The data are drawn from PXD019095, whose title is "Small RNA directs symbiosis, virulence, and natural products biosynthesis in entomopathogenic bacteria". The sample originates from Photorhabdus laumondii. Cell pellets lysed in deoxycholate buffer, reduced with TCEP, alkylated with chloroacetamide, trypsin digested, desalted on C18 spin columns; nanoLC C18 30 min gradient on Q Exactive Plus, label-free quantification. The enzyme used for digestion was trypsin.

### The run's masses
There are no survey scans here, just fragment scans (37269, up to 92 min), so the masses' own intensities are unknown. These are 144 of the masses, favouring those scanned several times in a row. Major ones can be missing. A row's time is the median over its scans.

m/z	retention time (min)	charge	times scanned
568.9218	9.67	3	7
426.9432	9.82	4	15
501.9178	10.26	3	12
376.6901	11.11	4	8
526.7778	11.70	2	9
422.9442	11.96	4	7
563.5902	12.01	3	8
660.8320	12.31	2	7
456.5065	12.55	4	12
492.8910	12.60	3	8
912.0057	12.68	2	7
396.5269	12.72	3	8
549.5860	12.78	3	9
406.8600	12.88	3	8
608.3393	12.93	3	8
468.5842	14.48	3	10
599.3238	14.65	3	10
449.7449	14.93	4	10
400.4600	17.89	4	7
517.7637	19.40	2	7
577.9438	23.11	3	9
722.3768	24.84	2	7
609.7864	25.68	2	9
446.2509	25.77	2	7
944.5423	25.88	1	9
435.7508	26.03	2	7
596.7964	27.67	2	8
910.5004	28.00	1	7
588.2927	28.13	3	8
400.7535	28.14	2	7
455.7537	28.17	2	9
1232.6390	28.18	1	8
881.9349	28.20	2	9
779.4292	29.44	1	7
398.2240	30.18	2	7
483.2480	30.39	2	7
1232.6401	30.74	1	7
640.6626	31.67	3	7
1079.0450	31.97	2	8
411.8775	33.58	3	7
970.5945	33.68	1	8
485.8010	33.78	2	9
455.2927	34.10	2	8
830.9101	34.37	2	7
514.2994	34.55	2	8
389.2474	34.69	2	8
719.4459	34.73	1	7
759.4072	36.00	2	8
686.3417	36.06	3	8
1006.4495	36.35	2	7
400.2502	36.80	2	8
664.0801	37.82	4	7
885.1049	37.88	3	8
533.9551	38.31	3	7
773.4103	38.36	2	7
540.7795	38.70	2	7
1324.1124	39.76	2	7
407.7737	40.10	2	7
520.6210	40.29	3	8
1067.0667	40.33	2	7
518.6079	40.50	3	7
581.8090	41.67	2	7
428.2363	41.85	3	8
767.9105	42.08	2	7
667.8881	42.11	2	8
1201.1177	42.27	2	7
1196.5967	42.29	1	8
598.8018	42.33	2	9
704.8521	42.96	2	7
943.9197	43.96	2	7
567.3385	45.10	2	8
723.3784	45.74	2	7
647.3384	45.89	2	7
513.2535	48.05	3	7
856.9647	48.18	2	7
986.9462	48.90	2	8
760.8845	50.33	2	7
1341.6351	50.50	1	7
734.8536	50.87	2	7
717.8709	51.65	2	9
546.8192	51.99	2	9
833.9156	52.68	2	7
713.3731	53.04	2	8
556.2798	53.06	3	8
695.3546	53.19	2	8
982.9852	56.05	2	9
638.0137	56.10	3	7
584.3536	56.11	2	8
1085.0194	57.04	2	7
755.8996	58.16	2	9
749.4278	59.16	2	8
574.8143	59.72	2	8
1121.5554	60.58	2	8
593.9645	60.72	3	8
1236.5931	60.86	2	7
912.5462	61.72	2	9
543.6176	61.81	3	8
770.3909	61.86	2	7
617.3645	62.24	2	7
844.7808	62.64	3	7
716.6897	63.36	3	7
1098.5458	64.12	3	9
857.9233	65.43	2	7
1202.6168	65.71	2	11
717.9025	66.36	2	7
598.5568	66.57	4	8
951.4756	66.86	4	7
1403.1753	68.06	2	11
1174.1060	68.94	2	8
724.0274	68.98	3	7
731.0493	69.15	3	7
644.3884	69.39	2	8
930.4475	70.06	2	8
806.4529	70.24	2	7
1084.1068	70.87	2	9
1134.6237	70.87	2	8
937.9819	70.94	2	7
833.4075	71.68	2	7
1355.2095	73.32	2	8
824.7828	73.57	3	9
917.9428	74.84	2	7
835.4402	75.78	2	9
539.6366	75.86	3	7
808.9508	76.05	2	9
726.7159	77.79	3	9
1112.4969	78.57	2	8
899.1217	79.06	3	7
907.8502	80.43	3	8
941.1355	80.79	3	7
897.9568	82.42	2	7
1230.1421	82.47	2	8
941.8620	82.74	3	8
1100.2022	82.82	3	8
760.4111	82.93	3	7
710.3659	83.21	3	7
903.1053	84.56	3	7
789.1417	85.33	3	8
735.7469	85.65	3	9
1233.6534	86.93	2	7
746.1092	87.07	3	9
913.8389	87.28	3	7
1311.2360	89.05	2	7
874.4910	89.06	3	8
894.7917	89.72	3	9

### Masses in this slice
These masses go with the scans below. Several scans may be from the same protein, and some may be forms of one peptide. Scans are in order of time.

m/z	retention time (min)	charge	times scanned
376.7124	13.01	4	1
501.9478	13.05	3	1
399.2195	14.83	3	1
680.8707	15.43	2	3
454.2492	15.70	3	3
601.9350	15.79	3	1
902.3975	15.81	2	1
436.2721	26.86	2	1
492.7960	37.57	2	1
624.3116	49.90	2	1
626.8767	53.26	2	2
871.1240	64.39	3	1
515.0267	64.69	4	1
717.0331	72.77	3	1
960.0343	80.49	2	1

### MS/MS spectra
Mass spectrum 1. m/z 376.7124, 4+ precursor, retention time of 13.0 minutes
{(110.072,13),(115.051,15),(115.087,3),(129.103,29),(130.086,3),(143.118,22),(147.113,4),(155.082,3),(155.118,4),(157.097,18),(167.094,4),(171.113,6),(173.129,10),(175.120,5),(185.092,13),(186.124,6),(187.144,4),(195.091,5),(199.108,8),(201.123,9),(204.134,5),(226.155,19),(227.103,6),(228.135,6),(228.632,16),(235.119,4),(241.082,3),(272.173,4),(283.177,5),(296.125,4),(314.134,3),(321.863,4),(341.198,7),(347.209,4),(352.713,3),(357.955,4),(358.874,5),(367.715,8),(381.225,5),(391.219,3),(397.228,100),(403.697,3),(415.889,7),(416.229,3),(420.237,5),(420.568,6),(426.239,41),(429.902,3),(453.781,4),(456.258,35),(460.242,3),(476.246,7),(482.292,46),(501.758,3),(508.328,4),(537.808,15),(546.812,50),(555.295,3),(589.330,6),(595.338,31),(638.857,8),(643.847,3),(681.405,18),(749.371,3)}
Leading candidate: GGLSPEGPKPKPSPR 0.99
Protein: NAD(P)-binding protein (GPY51_09180, A0A6L9JMM9)
Annotation:
{(110.072,13) unknown,(115.051,15) b2,(115.087,3) unknown,(129.103,29) unknown,(130.086,3) unknown,(143.118,22) GL-CO internal,(147.113,4) unknown,(155.082,3) GP internal,(155.118,4) unknown,(157.097,18) SP-CO internal,(167.094,4) unknown,(171.113,6) GL internal,(173.129,10) LS-CO internal,(175.120,5) y1,(185.092,13) SP internal,(186.124,6) unknown,(187.144,4) unknown,(195.091,5) unknown,(199.108,8) PE-CO internal,(201.123,9) LS internal,(204.134,5) unknown,(226.155,19) PK internal,(227.103,6) PE internal,(228.135,6) b3,(228.632,16) y4++,(235.119,4) unknown,(241.082,3) unknown,(272.173,4) y2,(283.177,5) GPK internal,(296.125,4) SPE-H2O internal,(314.134,3) SPE internal,(321.863,4) y9+++,(341.198,7) y3-H2O,(347.209,4) unknown,(352.713,3) unknown,(357.955,4) unknown,(358.874,5) unknown,(367.715,8) unknown,(381.225,5) unknown,(391.219,3) unknown,(397.228,100) y11+++,(403.697,3) unknown,(415.889,7) unknown,(416.229,3) unknown,(420.237,5) unknown,(420.568,6) unknown,(426.239,41) y12+++,(429.902,3) unknown,(453.781,4) y8++,(456.258,35) y4,(460.242,3) unknown,(476.246,7) unknown,(482.292,46) y9++,(501.758,3) unknown,(508.328,4) unknown,(537.808,15) y10-H2O++,(546.812,50) y10++,(555.295,3) unknown,(589.330,6) unknown,(595.338,31) y11++,(638.857,8) y12++,(643.847,3) unknown,(681.405,18) y6,(749.371,3) unknown}

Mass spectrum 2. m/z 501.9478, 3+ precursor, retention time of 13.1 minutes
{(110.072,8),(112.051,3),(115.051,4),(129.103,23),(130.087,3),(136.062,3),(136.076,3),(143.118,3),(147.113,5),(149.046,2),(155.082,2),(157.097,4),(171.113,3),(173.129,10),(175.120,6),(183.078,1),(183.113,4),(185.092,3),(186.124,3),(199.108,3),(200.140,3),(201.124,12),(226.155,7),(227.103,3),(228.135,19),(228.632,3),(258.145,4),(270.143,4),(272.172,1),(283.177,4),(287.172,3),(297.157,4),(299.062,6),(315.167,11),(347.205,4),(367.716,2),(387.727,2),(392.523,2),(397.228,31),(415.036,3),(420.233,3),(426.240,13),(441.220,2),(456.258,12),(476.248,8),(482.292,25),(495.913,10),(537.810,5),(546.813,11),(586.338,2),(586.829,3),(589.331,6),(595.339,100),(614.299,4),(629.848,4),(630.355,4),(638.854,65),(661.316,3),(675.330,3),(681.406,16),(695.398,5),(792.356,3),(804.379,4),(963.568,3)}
The same neutral mass as scan 1, in a different charge state and at about the same time. Shared peaks include scan 1's y4, y4++, y6, y9++, y10++, y11++, y12++ and y12+++.
Leading candidate: GGLSPEGPKPKPSPR 0.99
Protein: NAD(P)-binding protein (GPY51_09180, A0A6L9JMM9)
Annotation:
{(110.072,8) unknown,(112.051,3) unknown,(115.051,4) b2,(129.103,23) unknown,(130.087,3) unknown,(136.062,3) unknown,(136.076,3) unknown,(143.118,3) GL-CO internal,(147.113,5) unknown,(149.046,2) unknown,(155.082,2) GP internal,(157.097,4) SP-CO internal,(171.113,3) GL internal,(173.129,10) LS-CO internal,(175.120,6) y1,(183.078,1) unknown,(183.113,4) LS-H2O internal,(185.092,3) SP internal,(186.124,3) unknown,(199.108,3) PE-CO internal,(200.140,3) a3,(201.124,12) LS internal,(226.155,7) PK internal,(227.103,3) PE internal,(228.135,19) b3,(228.632,3) y4++,(258.145,4) GLS internal,(270.143,4) unknown,(272.172,1) y2,(283.177,4) GPK internal,(287.172,3) a4,(297.157,4) b4-H2O,(299.062,6) unknown,(315.167,11) b4,(347.205,4) unknown,(367.716,2) unknown,(387.727,2) unknown,(392.523,2) unknown,(397.228,31) unknown,(415.036,3) unknown,(420.233,3) unknown,(426.240,13) y12+++,(441.220,2) unknown,(456.258,12) y4,(476.248,8) unknown,(482.292,25) y9++,(495.913,10) unknown,(537.810,5) y10-H2O++,(546.813,11) y10++,(586.338,2) y11-H2O++,(586.829,3) y11-NH3++,(589.331,6) unknown,(595.339,100) y11++,(614.299,4) unknown,(629.848,4) y12-H2O++,(630.355,4) y12-H2O++ iso1,(638.854,65) y12++,(661.316,3) unknown,(675.330,3) unknown,(681.406,16) y6,(695.398,5) y13++,(792.356,3) unknown,(804.379,4) unknown,(963.568,3) y9}

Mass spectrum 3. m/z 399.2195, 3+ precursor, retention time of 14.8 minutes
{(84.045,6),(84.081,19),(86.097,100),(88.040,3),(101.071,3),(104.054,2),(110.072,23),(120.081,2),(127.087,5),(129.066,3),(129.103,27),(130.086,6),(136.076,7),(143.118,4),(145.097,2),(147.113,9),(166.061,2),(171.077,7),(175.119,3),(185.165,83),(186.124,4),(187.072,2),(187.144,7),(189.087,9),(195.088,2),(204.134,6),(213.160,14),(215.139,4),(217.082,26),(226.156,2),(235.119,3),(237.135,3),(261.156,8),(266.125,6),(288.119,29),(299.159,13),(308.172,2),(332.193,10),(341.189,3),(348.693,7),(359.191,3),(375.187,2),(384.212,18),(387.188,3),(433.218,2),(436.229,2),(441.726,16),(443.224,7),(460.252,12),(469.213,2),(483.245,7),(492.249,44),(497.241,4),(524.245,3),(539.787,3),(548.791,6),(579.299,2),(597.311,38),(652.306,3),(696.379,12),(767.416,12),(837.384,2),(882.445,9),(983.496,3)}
Leading candidate: VITDAVHQAGGK 0.99
Protein: NAD(P)-binding protein (GPY51_09180, A0A6L9JMM9)
Annotation:
{(84.045,6) imm Q-NH3,(84.081,19) imm K-NH3,(86.097,100) imm L/I,(88.040,3) imm D,(101.071,3) imm Q,(104.054,2) unknown,(110.072,23) imm H,(120.081,2) unknown,(127.087,5) unknown,(129.066,3) AG internal,(129.103,27) y1-H2O,(130.086,6) y1-NH3,(136.076,7) unknown,(143.118,4) unknown,(145.097,2) unknown,(147.113,9) y1,(166.061,2) unknown,(171.077,7) unknown,(175.119,3) unknown,(185.165,83) a2,(186.124,4) y2-H2O,(187.072,2) DA internal,(187.144,7) IT-CO internal,(189.087,9) TD-CO internal,(195.088,2) unknown,(204.134,6) y2,(213.160,14) b2,(215.139,4) IT internal,(217.082,26) TD internal,(226.156,2) unknown,(235.119,3) unknown,(237.135,3) VH internal,(261.156,8) y3,(266.125,6) HQ internal,(288.119,29) TDA internal,(299.159,13) y6++,(308.172,2) AVH internal,(332.193,10) y4,(341.189,3) unknown,(348.693,7) y7++,(359.191,3) unknown,(375.187,2) unknown,(384.212,18) y8++,(387.188,3) TDAV internal,(433.218,2) unknown,(436.229,2) AVHQ internal,(441.726,16) y9++,(443.224,7) y5-NH3,(460.252,12) y5,(469.213,2) unknown,(483.245,7) y10-H2O++,(492.249,44) y10++,(497.241,4) unknown,(524.245,3) unknown,(539.787,3) y11-H2O++,(548.791,6) y11++,(579.299,2) unknown,(597.311,38) y6,(652.306,3) unknown,(696.379,12) y7,(767.416,12) y8,(837.384,2) unknown,(882.445,9) y9,(983.496,3) y10}

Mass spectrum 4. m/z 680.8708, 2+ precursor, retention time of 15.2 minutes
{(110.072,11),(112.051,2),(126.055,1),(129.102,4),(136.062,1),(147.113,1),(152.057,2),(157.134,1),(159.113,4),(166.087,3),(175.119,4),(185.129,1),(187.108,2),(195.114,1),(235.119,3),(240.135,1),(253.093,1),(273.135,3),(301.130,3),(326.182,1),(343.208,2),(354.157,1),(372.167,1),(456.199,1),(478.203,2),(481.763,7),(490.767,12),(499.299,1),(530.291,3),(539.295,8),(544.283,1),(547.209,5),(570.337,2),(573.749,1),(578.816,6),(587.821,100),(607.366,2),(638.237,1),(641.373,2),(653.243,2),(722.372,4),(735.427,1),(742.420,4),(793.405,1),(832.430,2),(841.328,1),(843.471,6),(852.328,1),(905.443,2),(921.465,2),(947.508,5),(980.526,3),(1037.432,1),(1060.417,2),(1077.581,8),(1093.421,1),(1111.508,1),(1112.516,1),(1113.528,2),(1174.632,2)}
Leading candidate: SVPPHTTAAGVPAR 0.99
Protein: Serine acetyltransferase (cysE, A0A6L9JLP2)
Annotation:
{(110.072,11) imm H,(112.051,2) unknown,(126.055,1) unknown,(129.102,4) unknown,(136.062,1) unknown,(147.113,1) unknown,(152.057,2) unknown,(157.134,1) unknown,(159.113,4) a2,(166.087,3) unknown,(175.119,4) y1,(185.129,1) unknown,(187.108,2) b2,(195.114,1) PP internal,(235.119,3) PH internal,(240.135,1) unknown,(253.093,1) unknown,(273.135,3) unknown,(301.130,3) unknown,(326.182,1) y3-NH3,(343.208,2) y3,(354.157,1) unknown,(372.167,1) unknown,(456.199,1) unknown,(478.203,2) unknown,(481.763,7) y10-H2O++,(490.767,12) y10++,(499.299,1) y5,(530.291,3) y11-H2O++,(539.295,8) y11++,(544.283,1) unknown,(547.209,5) unknown,(570.337,2) y6,(573.749,1) unknown,(578.816,6) y12-H2O++,(587.821,100) y12++,(607.366,2) unknown,(638.237,1) unknown,(641.373,2) y7,(653.243,2) unknown,(722.372,4) unknown,(735.427,1) unknown,(742.420,4) y8,(793.405,1) unknown,(832.430,2) unknown,(841.328,1) unknown,(843.471,6) y9,(852.328,1) unknown,(905.443,2) unknown,(921.465,2) unknown,(947.508,5) unknown,(980.526,3) y10,(1037.432,1) unknown,(1060.417,2) unknown,(1077.581,8) y11,(1093.421,1) unknown,(1111.508,1) unknown,(1112.516,1) unknown,(1113.528,2) unknown,(1174.632,2) y12}

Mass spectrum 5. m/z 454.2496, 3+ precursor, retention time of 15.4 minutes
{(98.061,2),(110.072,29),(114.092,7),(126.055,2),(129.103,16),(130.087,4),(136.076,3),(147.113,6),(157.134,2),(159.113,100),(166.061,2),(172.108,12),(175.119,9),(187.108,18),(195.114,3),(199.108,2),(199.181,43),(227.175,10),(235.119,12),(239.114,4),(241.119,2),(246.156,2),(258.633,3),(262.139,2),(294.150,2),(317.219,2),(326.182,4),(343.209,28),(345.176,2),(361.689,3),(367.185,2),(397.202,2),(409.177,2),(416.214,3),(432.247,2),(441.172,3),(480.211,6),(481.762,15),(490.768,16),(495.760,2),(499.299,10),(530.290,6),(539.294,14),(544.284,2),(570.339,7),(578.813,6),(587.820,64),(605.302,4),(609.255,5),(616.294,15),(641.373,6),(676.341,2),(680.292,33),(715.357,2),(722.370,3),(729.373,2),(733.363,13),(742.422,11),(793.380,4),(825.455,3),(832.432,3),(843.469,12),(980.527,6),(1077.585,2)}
The same neutral mass as scan 4, in a different charge state and at about the same time. Shared peaks include scan 4's y7, y8, y9, y10, y10++, y11, y11++ and y12++.
Leading candidate: SVPPHTTAAGVPAR 0.99
Protein: Serine acetyltransferase (cysE, A0A6L9JLP2)
Annotation:
{(98.061,2) unknown,(110.072,29) imm H,(114.092,7) unknown,(126.055,2) unknown,(129.103,16) unknown,(130.087,4) unknown,(136.076,3) unknown,(147.113,6) unknown,(157.134,2) unknown,(159.113,100) a2,(166.061,2) unknown,(172.108,12) y3++,(175.119,9) y1,(187.108,18) b2,(195.114,3) PP internal,(199.108,2) unknown,(199.181,43) unknown,(227.175,10) unknown,(235.119,12) PH internal,(239.114,4) HT internal,(241.119,2) unknown,(246.156,2) y2,(258.633,3) unknown,(262.139,2) unknown,(294.150,2) unknown,(317.219,2) unknown,(326.182,4) y3-NH3,(343.209,28) y3,(345.176,2) TTAA internal,(361.689,3) unknown,(367.185,2) unknown,(397.202,2) unknown,(409.177,2) unknown,(416.214,3) unknown,(432.247,2) unknown,(441.172,3) unknown,(480.211,6) unknown,(481.762,15) y10-H2O++,(490.768,16) y10++,(495.760,2) unknown,(499.299,10) y5,(530.290,6) y11-H2O++,(539.294,14) y11++,(544.284,2) unknown,(570.339,7) y6,(578.813,6) y12-H2O++,(587.820,64) y12++,(605.302,4) PPHTTA internal,(609.255,5) unknown,(616.294,15) unknown,(641.373,6) y7,(676.341,2) unknown,(680.292,33) unknown,(715.357,2) unknown,(722.370,3) unknown,(729.373,2) unknown,(733.363,13) unknown,(742.422,11) y8,(793.380,4) unknown,(825.455,3) y9-H2O,(832.432,3) unknown,(843.469,12) y9,(980.527,6) y10,(1077.585,2) y11}

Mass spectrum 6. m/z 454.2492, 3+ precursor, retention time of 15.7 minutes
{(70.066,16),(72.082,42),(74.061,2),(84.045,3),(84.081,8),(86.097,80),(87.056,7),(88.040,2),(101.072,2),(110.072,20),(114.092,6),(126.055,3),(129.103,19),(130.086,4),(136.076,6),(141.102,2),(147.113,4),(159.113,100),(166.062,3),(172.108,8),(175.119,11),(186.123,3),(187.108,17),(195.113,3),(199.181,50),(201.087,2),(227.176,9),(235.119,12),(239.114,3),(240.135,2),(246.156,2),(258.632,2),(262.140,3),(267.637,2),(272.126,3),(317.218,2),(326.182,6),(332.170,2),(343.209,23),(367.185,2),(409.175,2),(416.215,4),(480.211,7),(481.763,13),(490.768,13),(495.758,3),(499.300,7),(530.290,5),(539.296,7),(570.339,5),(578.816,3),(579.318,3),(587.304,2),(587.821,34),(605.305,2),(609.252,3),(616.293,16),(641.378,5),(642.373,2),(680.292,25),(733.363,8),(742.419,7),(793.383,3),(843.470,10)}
Same precursor as scan 5 and at about the same time. Recurring here: scan 5's y5, y6, y7, y8, y9, y10++, y11++ and y12++.
Leading candidate: SVPPHTTAAGVPAR 0.99
Protein: Serine acetyltransferase (cysE, A0A6L9JLP2)
Annotation:
{(70.066,16) imm P,(72.082,42) imm V,(74.061,2) imm T,(84.045,3) unknown,(84.081,8) unknown,(86.097,80) unknown,(87.056,7) unknown,(88.040,2) unknown,(101.072,2) unknown,(110.072,20) imm H,(114.092,6) unknown,(126.055,3) unknown,(129.103,19) unknown,(130.086,4) unknown,(136.076,6) unknown,(141.102,2) unknown,(147.113,4) unknown,(159.113,100) a2,(166.062,3) unknown,(172.108,8) y3++,(175.119,11) y1,(186.123,3) unknown,(187.108,17) b2,(195.113,3) PP internal,(199.181,50) unknown,(201.087,2) unknown,(227.176,9) unknown,(235.119,12) PH internal,(239.114,3) HT internal,(240.135,2) unknown,(246.156,2) y2,(258.632,2) unknown,(262.140,3) unknown,(267.637,2) unknown,(272.126,3) unknown,(317.218,2) unknown,(326.182,6) y3-NH3,(332.170,2) PPH internal,(343.209,23) y3,(367.185,2) unknown,(409.175,2) unknown,(416.215,4) unknown,(480.211,7) unknown,(481.763,13) y10-H2O++,(490.768,13) y10++,(495.758,3) unknown,(499.300,7) y5,(530.290,5) y11-H2O++,(539.296,7) y11++,(570.339,5) y6,(578.816,3) y12-H2O++,(579.318,3) y12-H2O++ iso1,(587.304,2) unknown,(587.821,34) y12++,(605.305,2) PPHTTA internal,(609.252,3) unknown,(616.293,16) unknown,(641.378,5) y7,(642.373,2) y7 iso1,(680.292,25) unknown,(733.363,8) unknown,(742.419,7) y8,(793.383,3) unknown,(843.470,10) y9}

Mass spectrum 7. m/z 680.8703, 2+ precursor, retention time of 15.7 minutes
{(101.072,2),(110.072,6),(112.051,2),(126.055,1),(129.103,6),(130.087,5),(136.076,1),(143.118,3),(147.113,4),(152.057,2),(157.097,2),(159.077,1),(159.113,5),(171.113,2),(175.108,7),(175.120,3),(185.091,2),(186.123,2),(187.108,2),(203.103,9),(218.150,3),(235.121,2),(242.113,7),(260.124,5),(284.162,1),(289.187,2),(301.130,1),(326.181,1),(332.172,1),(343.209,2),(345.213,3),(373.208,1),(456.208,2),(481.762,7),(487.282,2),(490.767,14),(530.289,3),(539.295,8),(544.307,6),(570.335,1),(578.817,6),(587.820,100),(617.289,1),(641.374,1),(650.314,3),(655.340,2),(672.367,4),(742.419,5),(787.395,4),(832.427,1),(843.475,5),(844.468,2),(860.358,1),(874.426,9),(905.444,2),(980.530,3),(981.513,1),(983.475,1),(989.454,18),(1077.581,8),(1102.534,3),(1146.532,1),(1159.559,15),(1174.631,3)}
Same neutral mass as scan 6, at another charge and at about the same time. Recurring here: scan 6's y3, y6, y7, y8, y9, y10++, y11++ and y12++.
Leading candidate: SVPPHTTAAGVPAR 0.99
Protein: Serine acetyltransferase (cysE, A0A6L9JLP2)
Annotation:
{(101.072,2) unknown,(110.072,6) imm H,(112.051,2) unknown,(126.055,1) unknown,(129.103,6) GV-CO internal,(130.087,5) unknown,(136.076,1) unknown,(143.118,3) unknown,(147.113,4) unknown,(152.057,2) unknown,(157.097,2) GV internal,(159.077,1) unknown,(159.113,5) a2,(171.113,2) unknown,(175.108,7) unknown,(175.120,3) y1,(185.091,2) unknown,(186.123,2) unknown,(187.108,2) b2,(203.103,9) unknown,(218.150,3) unknown,(235.121,2) PH internal,(242.113,7) unknown,(260.124,5) unknown,(284.162,1) b3,(289.187,2) unknown,(301.130,1) unknown,(326.181,1) y3-NH3,(332.172,1) PPH internal,(343.209,2) y3,(345.213,3) unknown,(373.208,1) unknown,(456.208,2) unknown,(481.762,7) y10-H2O++,(487.282,2) unknown,(490.767,14) y10++,(530.289,3) y11-H2O++,(539.295,8) y11++,(544.307,6) unknown,(570.335,1) y6,(578.817,6) y12-H2O++,(587.820,100) y12++,(617.289,1) unknown,(641.374,1) y7,(650.314,3) unknown,(655.340,2) unknown,(672.367,4) unknown,(742.419,5) y8,(787.395,4) unknown,(832.427,1) unknown,(843.475,5) y9,(844.468,2) y9 iso1,(860.358,1) unknown,(874.426,9) unknown,(905.444,2) unknown,(980.530,3) y10,(981.513,1) unknown,(983.475,1) unknown,(989.454,18) unknown,(1077.581,8) y11,(1102.534,3) unknown,(1146.532,1) unknown,(1159.559,15) unknown,(1174.631,3) y12}
Likely co-fragmented peptide: TTGLDSDQGPTAAK (2+, m/z 681.33): 147.113 [y1], 203.103 [b2], 218.150 [y2], 260.124 [b3], 289.187 [y3], 373.208 [b4], 487.282 [y5], 544.307 [y6], 672.367 [y7], 787.395 [y8], 874.426 [y9], 989.454 [y10], 1102.534 [y11], 1159.559 [y12]

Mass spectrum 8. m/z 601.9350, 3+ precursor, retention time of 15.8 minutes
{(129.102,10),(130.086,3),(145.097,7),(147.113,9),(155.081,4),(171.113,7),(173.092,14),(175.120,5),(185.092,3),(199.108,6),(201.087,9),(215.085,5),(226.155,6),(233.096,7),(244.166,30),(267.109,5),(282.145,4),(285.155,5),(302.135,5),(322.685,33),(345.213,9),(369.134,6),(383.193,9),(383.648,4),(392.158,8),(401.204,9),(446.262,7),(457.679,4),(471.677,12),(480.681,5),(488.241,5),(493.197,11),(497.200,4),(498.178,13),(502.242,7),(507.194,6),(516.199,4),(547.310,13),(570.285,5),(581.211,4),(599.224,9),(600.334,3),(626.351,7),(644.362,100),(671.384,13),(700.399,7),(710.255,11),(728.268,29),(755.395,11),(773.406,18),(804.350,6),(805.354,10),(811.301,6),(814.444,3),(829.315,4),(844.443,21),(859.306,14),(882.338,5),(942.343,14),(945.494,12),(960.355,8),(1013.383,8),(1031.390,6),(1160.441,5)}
Leading candidate: AC[Carbamidomethyl]HETEMTAEPTTTPK 0.99
Protein: NAD(P)-binding protein (GPY51_09180, A0A6L9JMM9)
Annotation:
{(129.102,10) y1-H2O,(130.086,3) y1-NH3,(145.097,7) TA-CO internal,(147.113,9) y1,(155.081,4) TA-H2O internal,(171.113,7) PT-CO internal,(173.092,14) TA internal,(175.120,5) unknown,(185.092,3) unknown,(199.108,6) PT internal,(201.087,9) AE internal,(215.085,5) MT-H2O internal,(226.155,6) y2-H2O,(233.096,7) MT internal,(244.166,30) y2,(267.109,5) HE internal,(282.145,4) unknown,(285.155,5) unknown,(302.135,5) TAE internal,(322.685,33) y6++,(345.213,9) y3,(369.134,6) b3,(383.193,9) unknown,(383.648,4) unknown,(392.158,8) unknown,(401.204,9) PTTT internal,(446.262,7) y4,(457.679,4) unknown,(471.677,12) b8-H2O++,(480.681,5) b8++,(488.241,5) unknown,(493.197,11) unknown,(497.200,4) HETE internal,(498.178,13) b4,(502.242,7) unknown,(507.194,6) b9-H2O++,(516.199,4) b9++,(547.310,13) y5,(570.285,5) unknown,(581.211,4) b5-H2O,(599.224,9) b5,(600.334,3) unknown,(626.351,7) y6-H2O,(644.362,100) y6,(671.384,13) unknown,(700.399,7) unknown,(710.255,11) b6-H2O,(728.268,29) b6,(755.395,11) y7-H2O,(773.406,18) y7,(804.350,6) unknown,(805.354,10) unknown,(811.301,6) unknown,(814.444,3) unknown,(829.315,4) unknown,(844.443,21) y8,(859.306,14) b7,(882.338,5) unknown,(942.343,14) b8-H2O,(945.494,12) y9,(960.355,8) b8,(1013.383,8) b9-H2O,(1031.390,6) b9,(1160.441,5) b10}

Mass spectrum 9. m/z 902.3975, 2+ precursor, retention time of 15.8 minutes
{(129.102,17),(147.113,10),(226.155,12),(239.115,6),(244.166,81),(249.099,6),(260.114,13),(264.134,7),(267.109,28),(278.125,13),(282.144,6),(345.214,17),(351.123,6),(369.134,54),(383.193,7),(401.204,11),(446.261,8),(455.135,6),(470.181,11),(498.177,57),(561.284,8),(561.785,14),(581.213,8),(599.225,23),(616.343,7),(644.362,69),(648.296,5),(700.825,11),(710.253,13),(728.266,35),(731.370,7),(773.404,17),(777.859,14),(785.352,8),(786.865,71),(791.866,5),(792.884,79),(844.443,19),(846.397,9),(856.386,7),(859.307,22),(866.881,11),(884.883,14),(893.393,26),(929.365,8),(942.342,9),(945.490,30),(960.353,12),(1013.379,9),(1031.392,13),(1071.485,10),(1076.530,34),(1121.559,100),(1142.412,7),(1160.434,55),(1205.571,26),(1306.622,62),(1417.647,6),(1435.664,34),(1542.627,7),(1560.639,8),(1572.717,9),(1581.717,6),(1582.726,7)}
The same neutral mass as scan 8, at another charge and at about the same time. Recurring here: scan 8's y1, y2, y3, y4, y6, y7, y8 and y9.
Leading candidate: AC[Carbamidomethyl]HETEMTAEPTTTPK 0.99
Protein: NAD(P)-binding protein (GPY51_09180, A0A6L9JMM9)
Annotation:
{(129.102,17) y1-H2O,(147.113,10) y1,(226.155,12) y2-H2O,(239.115,6) HE-CO internal,(244.166,81) y2,(249.099,6) HE-H2O internal,(260.114,13) unknown,(264.134,7) unknown,(267.109,28) HE internal,(278.125,13) unknown,(282.144,6) unknown,(345.214,17) y3,(351.123,6) b3-H2O,(369.134,54) b3,(383.193,7) unknown,(401.204,11) PTTT internal,(446.261,8) y4,(455.135,6) unknown,(470.181,11) a4,(498.177,57) b4,(561.284,8) unknown,(561.785,14) unknown,(581.213,8) b5-H2O,(599.225,23) b5,(616.343,7) unknown,(644.362,69) y6,(648.296,5) unknown,(700.825,11) unknown,(710.253,13) b6-H2O,(728.266,35) b6,(731.370,7) unknown,(773.404,17) y7,(777.859,14) y14-H2O++,(785.352,8) unknown,(786.865,71) y14++,(791.866,5) unknown,(792.884,79) unknown,(844.443,19) y8,(846.397,9) unknown,(856.386,7) unknown,(859.307,22) b7,(866.881,11) y15++,(884.883,14) unknown,(893.393,26) precursor-H2O++,(929.365,8) unknown,(942.342,9) b8-H2O,(945.490,30) y9,(960.353,12) b8,(1013.379,9) b9-H2O,(1031.392,13) b9,(1071.485,10) unknown,(1076.530,34) y10,(1121.559,100) unknown,(1142.412,7) unknown,(1160.434,55) b10,(1205.571,26) y11,(1306.622,62) y12,(1417.647,6) y13-H2O,(1435.664,34) y13,(1542.627,7) b14-H2O,(1560.639,8) b14,(1572.717,9) y14,(1581.717,6) unknown,(1582.726,7) unknown}

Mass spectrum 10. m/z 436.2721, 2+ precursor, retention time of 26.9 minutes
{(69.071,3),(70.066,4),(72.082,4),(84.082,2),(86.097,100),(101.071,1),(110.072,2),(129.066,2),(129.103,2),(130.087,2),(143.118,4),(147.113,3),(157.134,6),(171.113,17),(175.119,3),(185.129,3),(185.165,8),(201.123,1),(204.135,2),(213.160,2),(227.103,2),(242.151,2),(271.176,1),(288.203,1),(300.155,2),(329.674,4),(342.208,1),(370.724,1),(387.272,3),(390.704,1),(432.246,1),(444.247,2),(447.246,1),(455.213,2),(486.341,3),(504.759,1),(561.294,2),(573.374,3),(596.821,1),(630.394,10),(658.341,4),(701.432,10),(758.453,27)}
Leading candidate: IGAGSVVLR 0.99
Protein: Serine acetyltransferase (cysE, A0A6L9JLP2)
Annotation:
{(69.071,3) unknown,(70.066,4) unknown,(72.082,4) imm V,(84.082,2) unknown,(86.097,100) imm L/I,(101.071,1) GA-CO internal,(110.072,2) unknown,(129.066,2) GA internal,(129.103,2) unknown,(130.087,2) unknown,(143.118,4) a2,(147.113,3) unknown,(157.134,6) unknown,(171.113,17) b2,(175.119,3) y1,(185.129,3) unknown,(185.165,8) VL-CO internal,(201.123,1) unknown,(204.135,2) unknown,(213.160,2) VL internal,(227.103,2) unknown,(242.151,2) b3,(271.176,1) y2-NH3,(288.203,1) y2,(300.155,2) unknown,(329.674,4) unknown,(342.208,1) unknown,(370.724,1) y8-H2O++,(387.272,3) y3,(390.704,1) unknown,(432.246,1) unknown,(444.247,2) unknown,(447.246,1) unknown,(455.213,2) unknown,(486.341,3) y4,(504.759,1) unknown,(561.294,2) unknown,(573.374,3) y5,(596.821,1) unknown,(630.394,10) y6,(658.341,4) unknown,(701.432,10) y7,(758.453,27) y8}

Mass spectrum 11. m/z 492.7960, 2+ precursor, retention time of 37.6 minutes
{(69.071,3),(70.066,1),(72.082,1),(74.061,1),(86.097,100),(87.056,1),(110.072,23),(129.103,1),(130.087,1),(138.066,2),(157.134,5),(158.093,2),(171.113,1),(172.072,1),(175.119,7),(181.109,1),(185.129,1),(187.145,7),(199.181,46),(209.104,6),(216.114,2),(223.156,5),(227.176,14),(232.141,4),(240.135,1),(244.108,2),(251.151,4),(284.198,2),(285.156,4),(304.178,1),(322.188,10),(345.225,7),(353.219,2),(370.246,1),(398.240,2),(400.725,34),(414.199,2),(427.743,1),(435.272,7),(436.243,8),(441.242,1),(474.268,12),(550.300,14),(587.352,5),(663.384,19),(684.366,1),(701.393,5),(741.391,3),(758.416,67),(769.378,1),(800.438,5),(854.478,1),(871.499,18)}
Leading candidate: ILGNIEIGR 0.99
Protein: Serine acetyltransferase (cysE, A0A6L9JLP2)
Annotation:
{(69.071,3) unknown,(70.066,1) unknown,(72.082,1) unknown,(74.061,1) unknown,(86.097,100) imm L/I,(87.056,1) imm N,(110.072,23) unknown,(129.103,1) unknown,(130.087,1) unknown,(138.066,2) unknown,(157.134,5) unknown,(158.093,2) y1-NH3,(171.113,1) LG internal,(172.072,1) GN internal,(175.119,7) y1,(181.109,1) unknown,(185.129,1) unknown,(187.145,7) unknown,(199.181,46) a2,(209.104,6) unknown,(216.114,2) unknown,(223.156,5) unknown,(227.176,14) b2,(232.141,4) y2,(240.135,1) unknown,(244.108,2) unknown,(251.151,4) unknown,(284.198,2) b3,(285.156,4) LGN internal,(304.178,1) unknown,(322.188,10) unknown,(345.225,7) y3,(353.219,2) unknown,(370.246,1) a4,(398.240,2) b4,(400.725,34) unknown,(414.199,2) GNIE internal,(427.743,1) y8-NH3++,(435.272,7) unknown,(436.243,8) unknown,(441.242,1) unknown,(474.268,12) y4,(550.300,14) unknown,(587.352,5) y5,(663.384,19) unknown,(684.366,1) y6-NH3,(701.393,5) y6,(741.391,3) y7-NH3,(758.416,67) y7,(769.378,1) unknown,(800.438,5) unknown,(854.478,1) y8-NH3,(871.499,18) y8}
Likely co-fragmented peptide: LAHIDFLR (2+, m/z 492.79): 185.129 [b2], 322.188 [b3], 435.272 [b4], 550.300 [b5], 663.384 [y5], 800.438 [y6]

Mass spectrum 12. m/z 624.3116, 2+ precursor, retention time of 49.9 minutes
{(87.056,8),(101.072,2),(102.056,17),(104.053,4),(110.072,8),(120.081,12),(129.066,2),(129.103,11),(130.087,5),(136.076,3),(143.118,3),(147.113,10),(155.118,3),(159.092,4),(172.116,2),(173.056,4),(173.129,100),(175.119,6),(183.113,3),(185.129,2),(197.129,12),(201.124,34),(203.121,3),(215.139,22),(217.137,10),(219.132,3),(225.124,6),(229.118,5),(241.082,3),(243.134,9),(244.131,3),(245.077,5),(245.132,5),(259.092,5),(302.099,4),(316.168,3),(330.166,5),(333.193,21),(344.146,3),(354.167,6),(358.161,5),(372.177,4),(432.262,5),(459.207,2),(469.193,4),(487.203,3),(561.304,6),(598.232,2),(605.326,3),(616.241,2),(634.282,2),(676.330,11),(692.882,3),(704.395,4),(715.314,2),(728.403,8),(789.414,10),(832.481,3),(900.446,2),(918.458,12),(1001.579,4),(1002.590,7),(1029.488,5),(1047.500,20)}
Leading candidate: SLEELDEVWK 0.99
Protein: Serine acetyltransferase (cysE, A0A6L9JLP2)
Annotation:
{(87.056,8) unknown,(101.072,2) unknown,(102.056,17) imm E,(104.053,4) unknown,(110.072,8) unknown,(120.081,12) unknown,(129.066,2) unknown,(129.103,11) y1-H2O,(130.087,5) y1-NH3,(136.076,3) unknown,(143.118,3) unknown,(147.113,10) y1,(155.118,3) unknown,(159.092,4) imm W,(172.116,2) unknown,(173.056,4) unknown,(173.129,100) a2,(175.119,6) unknown,(183.113,3) b2-H2O,(185.129,2) unknown,(197.129,12) unknown,(201.124,34) b2,(203.121,3) unknown,(215.139,22) LE-CO internal,(217.137,10) unknown,(219.132,3) unknown,(225.124,6) LE-H2O internal,(229.118,5) LD internal,(241.082,3) EE-H2O internal,(243.134,9) LE internal,(244.131,3) unknown,(245.077,5) DE internal,(245.132,5) unknown,(259.092,5) EE internal,(302.099,4) unknown,(316.168,3) y2-NH3,(330.166,5) b3,(333.193,21) y2,(344.146,3) DEV internal,(354.167,6) LEE-H2O internal,(358.161,5) ELD internal,(372.177,4) LEE internal,(432.262,5) y3,(459.207,2) b4,(469.193,4) unknown,(487.203,3) EELD internal,(561.304,6) y4,(598.232,2) unknown,(605.326,3) unknown,(616.241,2) unknown,(634.282,2) unknown,(676.330,11) y5,(692.882,3) unknown,(704.395,4) unknown,(715.314,2) unknown,(728.403,8) unknown,(789.414,10) y6,(832.481,3) unknown,(900.446,2) y7-H2O,(918.458,12) y7,(1001.579,4) unknown,(1002.590,7) unknown,(1029.488,5) y8-H2O,(1047.500,20) y8}

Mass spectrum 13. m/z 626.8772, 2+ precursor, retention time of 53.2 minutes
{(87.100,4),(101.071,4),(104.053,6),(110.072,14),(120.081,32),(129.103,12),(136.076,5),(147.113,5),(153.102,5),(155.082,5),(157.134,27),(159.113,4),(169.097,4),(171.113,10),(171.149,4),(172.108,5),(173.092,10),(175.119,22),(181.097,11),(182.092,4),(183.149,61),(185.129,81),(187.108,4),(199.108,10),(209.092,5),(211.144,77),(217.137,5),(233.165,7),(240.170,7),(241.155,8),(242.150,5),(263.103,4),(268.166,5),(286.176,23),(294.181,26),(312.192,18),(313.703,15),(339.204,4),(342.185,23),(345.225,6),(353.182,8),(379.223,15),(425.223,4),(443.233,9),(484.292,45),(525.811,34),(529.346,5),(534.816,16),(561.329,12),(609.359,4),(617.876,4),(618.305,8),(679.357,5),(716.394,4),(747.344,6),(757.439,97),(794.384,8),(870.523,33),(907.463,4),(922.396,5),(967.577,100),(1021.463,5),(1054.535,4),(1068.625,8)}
Leading candidate: LATPIMPAIAVR 0.99
Protein: Serine acetyltransferase (cysE, A0A6L9JLP2)
Annotation:
{(87.100,4) unknown,(101.071,4) unknown,(104.053,6) imm M,(110.072,14) unknown,(120.081,32) unknown,(129.103,12) unknown,(136.076,5) unknown,(147.113,5) unknown,(153.102,5) unknown,(155.082,5) AT-H2O internal,(157.134,27) a2,(159.113,4) unknown,(169.097,4) PA internal,(171.113,10) AV internal,(171.149,4) unknown,(172.108,5) unknown,(173.092,10) AT internal,(175.119,22) y1,(181.097,11) TP-H2O internal,(182.092,4) unknown,(183.149,61) PI-CO internal,(185.129,81) b2,(187.108,4) unknown,(199.108,10) TP internal,(209.092,5) unknown,(211.144,77) PI internal,(217.137,5) unknown,(233.165,7) unknown,(240.170,7) unknown,(241.155,8) unknown,(242.150,5) unknown,(263.103,4) unknown,(268.166,5) b3-H2O,(286.176,23) b3,(294.181,26) TPI-H2O internal,(312.192,18) TPI internal,(313.703,15) y6++,(339.204,4) unknown,(342.185,23) PIM internal,(345.225,6) y3,(353.182,8) unknown,(379.223,15) y7++,(425.223,4) unknown,(443.233,9) TPIM internal,(484.292,45) y9++,(525.811,34) y10-H2O++,(529.346,5) y5,(534.816,16) y10++,(561.329,12) y11-H2O++,(609.359,4) unknown,(617.876,4) precursor-H2O++,(618.305,8) unknown,(679.357,5) unknown,(716.394,4) unknown,(747.344,6) unknown,(757.439,97) y7,(794.384,8) unknown,(870.523,33) y8,(907.463,4) unknown,(922.396,5) unknown,(967.577,100) y9,(1021.463,5) unknown,(1054.535,4) unknown,(1068.625,8) y10}

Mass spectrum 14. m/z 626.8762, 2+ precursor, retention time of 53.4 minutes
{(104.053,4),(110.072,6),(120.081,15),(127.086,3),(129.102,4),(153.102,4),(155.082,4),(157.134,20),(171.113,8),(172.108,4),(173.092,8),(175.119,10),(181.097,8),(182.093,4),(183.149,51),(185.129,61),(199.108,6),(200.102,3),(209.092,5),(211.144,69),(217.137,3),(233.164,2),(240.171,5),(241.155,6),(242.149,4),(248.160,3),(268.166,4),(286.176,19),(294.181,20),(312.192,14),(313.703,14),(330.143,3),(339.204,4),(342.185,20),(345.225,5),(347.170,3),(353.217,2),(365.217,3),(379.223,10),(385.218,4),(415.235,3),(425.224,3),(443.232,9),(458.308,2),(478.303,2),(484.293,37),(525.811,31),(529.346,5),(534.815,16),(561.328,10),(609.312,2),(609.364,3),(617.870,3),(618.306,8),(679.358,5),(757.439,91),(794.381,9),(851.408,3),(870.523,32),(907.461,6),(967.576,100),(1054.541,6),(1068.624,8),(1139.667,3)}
Same precursor as scan 13 and at about the same time. The peaks in common include that scan's y6++, y7, y7++, y8, y9, y9++, y10 and y10++.
Leading candidate: LATPIMPAIAVR 0.99
Protein: Serine acetyltransferase (cysE, A0A6L9JLP2)
Annotation:
{(104.053,4) imm M,(110.072,6) unknown,(120.081,15) unknown,(127.086,3) unknown,(129.102,4) unknown,(153.102,4) unknown,(155.082,4) AT-H2O internal,(157.134,20) a2,(171.113,8) AV internal,(172.108,4) unknown,(173.092,8) AT internal,(175.119,10) y1,(181.097,8) TP-H2O internal,(182.093,4) unknown,(183.149,51) PI-CO internal,(185.129,61) b2,(199.108,6) TP internal,(200.102,3) unknown,(209.092,5) unknown,(211.144,69) PI internal,(217.137,3) unknown,(233.164,2) unknown,(240.171,5) unknown,(241.155,6) unknown,(242.149,4) unknown,(248.160,3) unknown,(268.166,4) b3-H2O,(286.176,19) b3,(294.181,20) TPI-H2O internal,(312.192,14) TPI internal,(313.703,14) y6++,(330.143,3) unknown,(339.204,4) unknown,(342.185,20) PIM internal,(345.225,5) y3,(347.170,3) unknown,(353.217,2) PAIA internal,(365.217,3) b4-H2O,(379.223,10) y7++,(385.218,4) unknown,(415.235,3) unknown,(425.224,3) unknown,(443.232,9) TPIM internal,(458.308,2) y4,(478.303,2) b5-H2O,(484.293,37) y9++,(525.811,31) y10-H2O++,(529.346,5) y5,(534.815,16) y10++,(561.328,10) y11-H2O++,(609.312,2) unknown,(609.364,3) unknown,(617.870,3) precursor-H2O++,(618.306,8) unknown,(679.358,5) unknown,(757.439,91) y7,(794.381,9) unknown,(851.408,3) unknown,(870.523,32) y8,(907.461,6) unknown,(967.576,100) y9,(1054.541,6) unknown,(1068.624,8) y10,(1139.667,3) y11}

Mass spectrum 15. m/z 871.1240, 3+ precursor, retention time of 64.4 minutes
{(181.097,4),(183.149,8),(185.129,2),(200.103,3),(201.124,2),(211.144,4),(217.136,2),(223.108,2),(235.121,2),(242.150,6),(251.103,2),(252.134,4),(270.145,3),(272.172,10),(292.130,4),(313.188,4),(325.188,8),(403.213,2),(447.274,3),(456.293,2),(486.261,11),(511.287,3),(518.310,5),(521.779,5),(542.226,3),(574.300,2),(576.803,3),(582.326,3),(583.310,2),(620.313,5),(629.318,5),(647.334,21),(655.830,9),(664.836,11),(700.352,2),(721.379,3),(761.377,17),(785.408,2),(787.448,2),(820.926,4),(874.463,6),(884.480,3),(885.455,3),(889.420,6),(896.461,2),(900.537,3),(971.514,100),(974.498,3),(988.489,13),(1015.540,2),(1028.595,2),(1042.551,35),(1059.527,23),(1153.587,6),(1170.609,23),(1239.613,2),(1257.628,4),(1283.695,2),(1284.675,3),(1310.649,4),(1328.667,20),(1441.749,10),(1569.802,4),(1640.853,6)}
Leading candidate: YSYQPHLVAPTAIQAPINPFMPR 0.99
Protein: NAD(P)-binding protein (GPY51_09180, A0A6L9JMM9)
Annotation:
{(181.097,4) unknown,(183.149,8) PI-CO internal,(185.129,2) AI internal,(200.103,3) QA internal,(201.124,2) unknown,(211.144,4) PI internal,(217.136,2) unknown,(223.108,2) a2,(235.121,2) PH internal,(242.150,6) IQ internal,(251.103,2) b2,(252.134,4) APT-H2O internal,(270.145,3) APT internal,(272.172,10) y2,(292.130,4) YQ internal,(313.188,4) AIQ internal,(325.188,8) PIN internal,(403.213,2) y3,(447.274,3) PHLV internal,(456.293,2) unknown,(486.261,11) y8++,(511.287,3) PTAIQ internal,(518.310,5) PHLVA internal,(521.779,5) y9++,(542.226,3) b4,(574.300,2) unknown,(576.803,3) unknown,(582.326,3) PTAIQA internal,(583.310,2) unknown,(620.313,5) b11-H2O++,(629.318,5) b11++,(647.334,21) y5,(655.830,9) b12-H2O++,(664.836,11) b12++,(700.352,2) PINPFM internal,(721.379,3) b13++,(761.377,17) y6,(785.408,2) b14++,(787.448,2) unknown,(820.926,4) b15++,(874.463,6) y7,(884.480,3) unknown,(885.455,3) unknown,(889.420,6) b7,(896.461,2) unknown,(900.537,3) unknown,(971.514,100) y8,(974.498,3) b18-NH3++,(988.489,13) b8,(1015.540,2) unknown,(1028.595,2) unknown,(1042.551,35) y9,(1059.527,23) b9,(1153.587,6) y10-NH3,(1170.609,23) y10,(1239.613,2) b11-H2O,(1257.628,4) b11,(1283.695,2) y11,(1284.675,3) unknown,(1310.649,4) b12-H2O,(1328.667,20) b12,(1441.749,10) b13,(1569.802,4) b14,(1640.853,6) b15}

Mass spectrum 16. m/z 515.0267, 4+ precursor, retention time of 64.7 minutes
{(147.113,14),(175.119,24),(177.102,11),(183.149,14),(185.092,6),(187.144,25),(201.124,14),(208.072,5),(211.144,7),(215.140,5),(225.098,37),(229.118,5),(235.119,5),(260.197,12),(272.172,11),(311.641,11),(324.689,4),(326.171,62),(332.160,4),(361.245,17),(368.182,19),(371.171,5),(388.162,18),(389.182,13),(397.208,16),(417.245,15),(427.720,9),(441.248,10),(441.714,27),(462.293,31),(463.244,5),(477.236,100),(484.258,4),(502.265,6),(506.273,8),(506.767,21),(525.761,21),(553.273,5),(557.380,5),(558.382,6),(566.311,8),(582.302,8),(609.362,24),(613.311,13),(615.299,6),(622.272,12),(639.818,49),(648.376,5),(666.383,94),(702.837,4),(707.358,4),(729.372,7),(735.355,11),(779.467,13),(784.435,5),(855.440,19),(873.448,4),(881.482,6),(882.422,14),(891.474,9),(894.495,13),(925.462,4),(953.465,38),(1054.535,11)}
Leading candidate: SHYPHLFAPLDLGFTTLK 0.99
Protein: NAD(P)-binding protein (GPY51_09180, A0A6L9JMM9)
Annotation:
{(147.113,14) y1,(175.119,24) unknown,(177.102,11) unknown,(183.149,14) PL-CO internal,(185.092,6) unknown,(187.144,25) TL-CO internal,(201.124,14) LD-CO internal,(208.072,5) unknown,(211.144,7) PL internal,(215.140,5) TL internal,(225.098,37) b2,(229.118,5) LD internal,(235.119,5) PH internal,(260.197,12) y2,(272.172,11) unknown,(311.641,11) b5++,(324.689,4) y6-H2O++,(326.171,62) PLD internal,(332.160,4) unknown,(361.245,17) y3,(368.182,19) b6++,(371.171,5) unknown,(388.162,18) b3,(389.182,13) unknown,(397.208,16) APLD internal,(417.245,15) unknown,(427.720,9) unknown,(441.248,10) unknown,(441.714,27) b7++,(462.293,31) y4,(463.244,5) unknown,(477.236,100) b8++,(484.258,4) unknown,(502.265,6) unknown,(506.273,8) unknown,(506.767,21) unknown,(525.761,21) b9++,(553.273,5) unknown,(557.380,5) unknown,(558.382,6) unknown,(566.311,8) PHLFA internal,(582.302,8) b10++,(609.362,24) y5,(613.311,13) unknown,(615.299,6) unknown,(622.272,12) b5,(639.818,49) b11++,(648.376,5) y6-H2O,(666.383,94) y6,(702.837,4) unknown,(707.358,4) a6,(729.372,7) unknown,(735.355,11) b6,(779.467,13) y7,(784.435,5) unknown,(855.440,19) unknown,(873.448,4) unknown,(881.482,6) unknown,(882.422,14) b7,(891.474,9) unknown,(894.495,13) y8,(925.462,4) a8,(953.465,38) b8,(1054.535,11) unknown}

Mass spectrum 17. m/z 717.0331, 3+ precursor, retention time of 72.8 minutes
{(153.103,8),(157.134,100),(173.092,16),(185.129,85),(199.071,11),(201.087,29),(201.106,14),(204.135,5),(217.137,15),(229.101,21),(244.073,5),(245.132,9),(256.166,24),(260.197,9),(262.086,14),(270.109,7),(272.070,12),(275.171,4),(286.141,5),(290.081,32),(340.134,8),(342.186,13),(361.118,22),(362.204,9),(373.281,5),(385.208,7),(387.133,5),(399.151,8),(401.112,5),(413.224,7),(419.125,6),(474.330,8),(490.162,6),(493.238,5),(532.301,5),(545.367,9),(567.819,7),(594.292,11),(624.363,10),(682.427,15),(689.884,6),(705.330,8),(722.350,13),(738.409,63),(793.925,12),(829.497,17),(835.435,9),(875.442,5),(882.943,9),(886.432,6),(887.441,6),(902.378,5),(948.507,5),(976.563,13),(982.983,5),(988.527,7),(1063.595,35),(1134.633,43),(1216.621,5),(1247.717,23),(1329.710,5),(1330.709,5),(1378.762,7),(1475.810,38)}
Leading candidate: ALAEC[Carbamidomethyl]EPMLASFFHATLLK 0.99
Protein: Serine acetyltransferase (cysE, A0A6L9JLP2)
Annotation:
{(153.103,8) unknown,(157.134,100) a2,(173.092,16) AT internal,(185.129,85) b2,(199.071,11) unknown,(201.087,29) AE internal,(201.106,14) PM-CO internal,(204.135,5) unknown,(217.137,15) unknown,(229.101,21) PM internal,(244.073,5) unknown,(245.132,9) unknown,(256.166,24) b3,(260.197,9) y2,(262.086,14) EC[Carbamidomethyl]-CO internal,(270.109,7) unknown,(272.070,12) EC[Carbamidomethyl]-H2O internal,(275.171,4) unknown,(286.141,5) unknown,(290.081,32) EC[Carbamidomethyl] internal,(340.134,8) unknown,(342.186,13) PML internal,(361.118,22) AEC[Carbamidomethyl] internal,(362.204,9) unknown,(373.281,5) y3,(385.208,7) b4,(387.133,5) C[Carbamidomethyl]EP internal,(399.151,8) unknown,(401.112,5) EC[Carbamidomethyl]E-H2O internal,(413.224,7) PMLA internal,(419.125,6) EC[Carbamidomethyl]E internal,(474.330,8) y4,(490.162,6) AEC[Carbamidomethyl]E internal,(493.238,5) unknown,(532.301,5) y9++,(545.367,9) y5,(567.819,7) y10++,(594.292,11) unknown,(624.363,10) y11++,(682.427,15) y6,(689.884,6) y12++,(705.330,8) unknown,(722.350,13) unknown,(738.409,63) y13++,(793.925,12) y14-H2O++,(829.497,17) y7,(835.435,9) unknown,(875.442,5) unknown,(882.943,9) y15++,(886.432,6) unknown,(887.441,6) unknown,(902.378,5) b8,(948.507,5) unknown,(976.563,13) y8,(982.983,5) y17++,(988.527,7) unknown,(1063.595,35) y9,(1134.633,43) y10,(1216.621,5) unknown,(1247.717,23) y11,(1329.710,5) unknown,(1330.709,5) unknown,(1378.762,7) y12,(1475.810,38) y13}
Likely co-fragmented peptide: MILDQGIDPSELLQTMSAGK (3+, m/z 716.36): 204.135 [y2], 245.132 [b2], 275.171 [y3], 362.204 [y4], 493.238 [y5], 594.292 [y6], 722.350 [y7], 835.435 [y8], 886.432 [b8]

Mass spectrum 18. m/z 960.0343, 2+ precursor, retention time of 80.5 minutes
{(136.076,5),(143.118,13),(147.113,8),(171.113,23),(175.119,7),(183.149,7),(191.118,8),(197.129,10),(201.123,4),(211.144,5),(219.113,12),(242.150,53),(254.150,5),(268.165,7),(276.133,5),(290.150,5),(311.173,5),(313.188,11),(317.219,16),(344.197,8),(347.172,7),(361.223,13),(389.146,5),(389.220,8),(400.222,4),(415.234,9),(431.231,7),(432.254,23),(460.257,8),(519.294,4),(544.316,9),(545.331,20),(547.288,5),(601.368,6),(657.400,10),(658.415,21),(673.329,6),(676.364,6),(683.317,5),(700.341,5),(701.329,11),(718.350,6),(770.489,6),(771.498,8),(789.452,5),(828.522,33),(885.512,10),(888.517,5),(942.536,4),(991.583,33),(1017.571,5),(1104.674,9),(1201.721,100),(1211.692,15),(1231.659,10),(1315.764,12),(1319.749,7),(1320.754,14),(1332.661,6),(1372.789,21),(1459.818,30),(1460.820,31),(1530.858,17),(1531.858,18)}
Leading candidate: no reliable match
Part of the spectrum fits: GLAFASGNPIYGLIINGLK (2+, m/z 959.55): 147.113 [y1], 171.113 [b2], 242.150 [b3], 317.219 [y3], 389.220 [b4], 460.257 [b5], 547.288 [b6], 718.350 [b8]

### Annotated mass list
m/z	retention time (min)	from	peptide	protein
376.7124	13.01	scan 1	GGLSPEGPKPKPSPR	NAD(P)-binding protein (A0A6L9JMM9)
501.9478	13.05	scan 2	GGLSPEGPKPKPSPR	NAD(P)-binding protein (A0A6L9JMM9)
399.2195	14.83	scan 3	VITDAVHQAGGK	NAD(P)-binding protein (A0A6L9JMM9)
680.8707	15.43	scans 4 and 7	SVPPHTTAAGVPAR	cysE
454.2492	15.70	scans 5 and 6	SVPPHTTAAGVPAR	cysE
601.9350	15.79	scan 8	AC[Carbamidomethyl]HETEMTAEPTTTPK	NAD(P)-binding protein (A0A6L9JMM9)
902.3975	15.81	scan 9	AC[Carbamidomethyl]HETEMTAEPTTTPK	NAD(P)-binding protein (A0A6L9JMM9)
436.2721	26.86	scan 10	IGAGSVVLR	cysE
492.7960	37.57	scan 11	ILGNIEIGR	cysE
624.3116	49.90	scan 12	SLEELDEVWK	cysE
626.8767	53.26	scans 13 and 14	LATPIMPAIAVR	cysE
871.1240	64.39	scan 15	YSYQPHLVAPTAIQAPINPFMPR	NAD(P)-binding protein (A0A6L9JMM9)
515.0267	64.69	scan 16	SHYPHLFAPLDLGFTTLK	NAD(P)-binding protein (A0A6L9JMM9)
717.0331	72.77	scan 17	ALAEC[Carbamidomethyl]EPMLASFFHATLLK	cysE
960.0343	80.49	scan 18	not assigned	-

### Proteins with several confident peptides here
- Scans 1, 2, 3, 8, 9, 15 and 16: 5 peptides of NAD(P)-binding protein (GPY51_09180, A0A6L9JMM9). These scans cover residues 2-19, 87-98, 109-131, 361-376 and 543-557 of its 673 residues.
- Scans 4, 5, 6, 7, 10, 11, 12, 13, 14 and 17: 6 peptides of Serine acetyltransferase (cysE, A0A6L9JLP2). These scans cover residues 2-11, 19-37, 53-64, 208-216 and 220-242 of its 273 residues.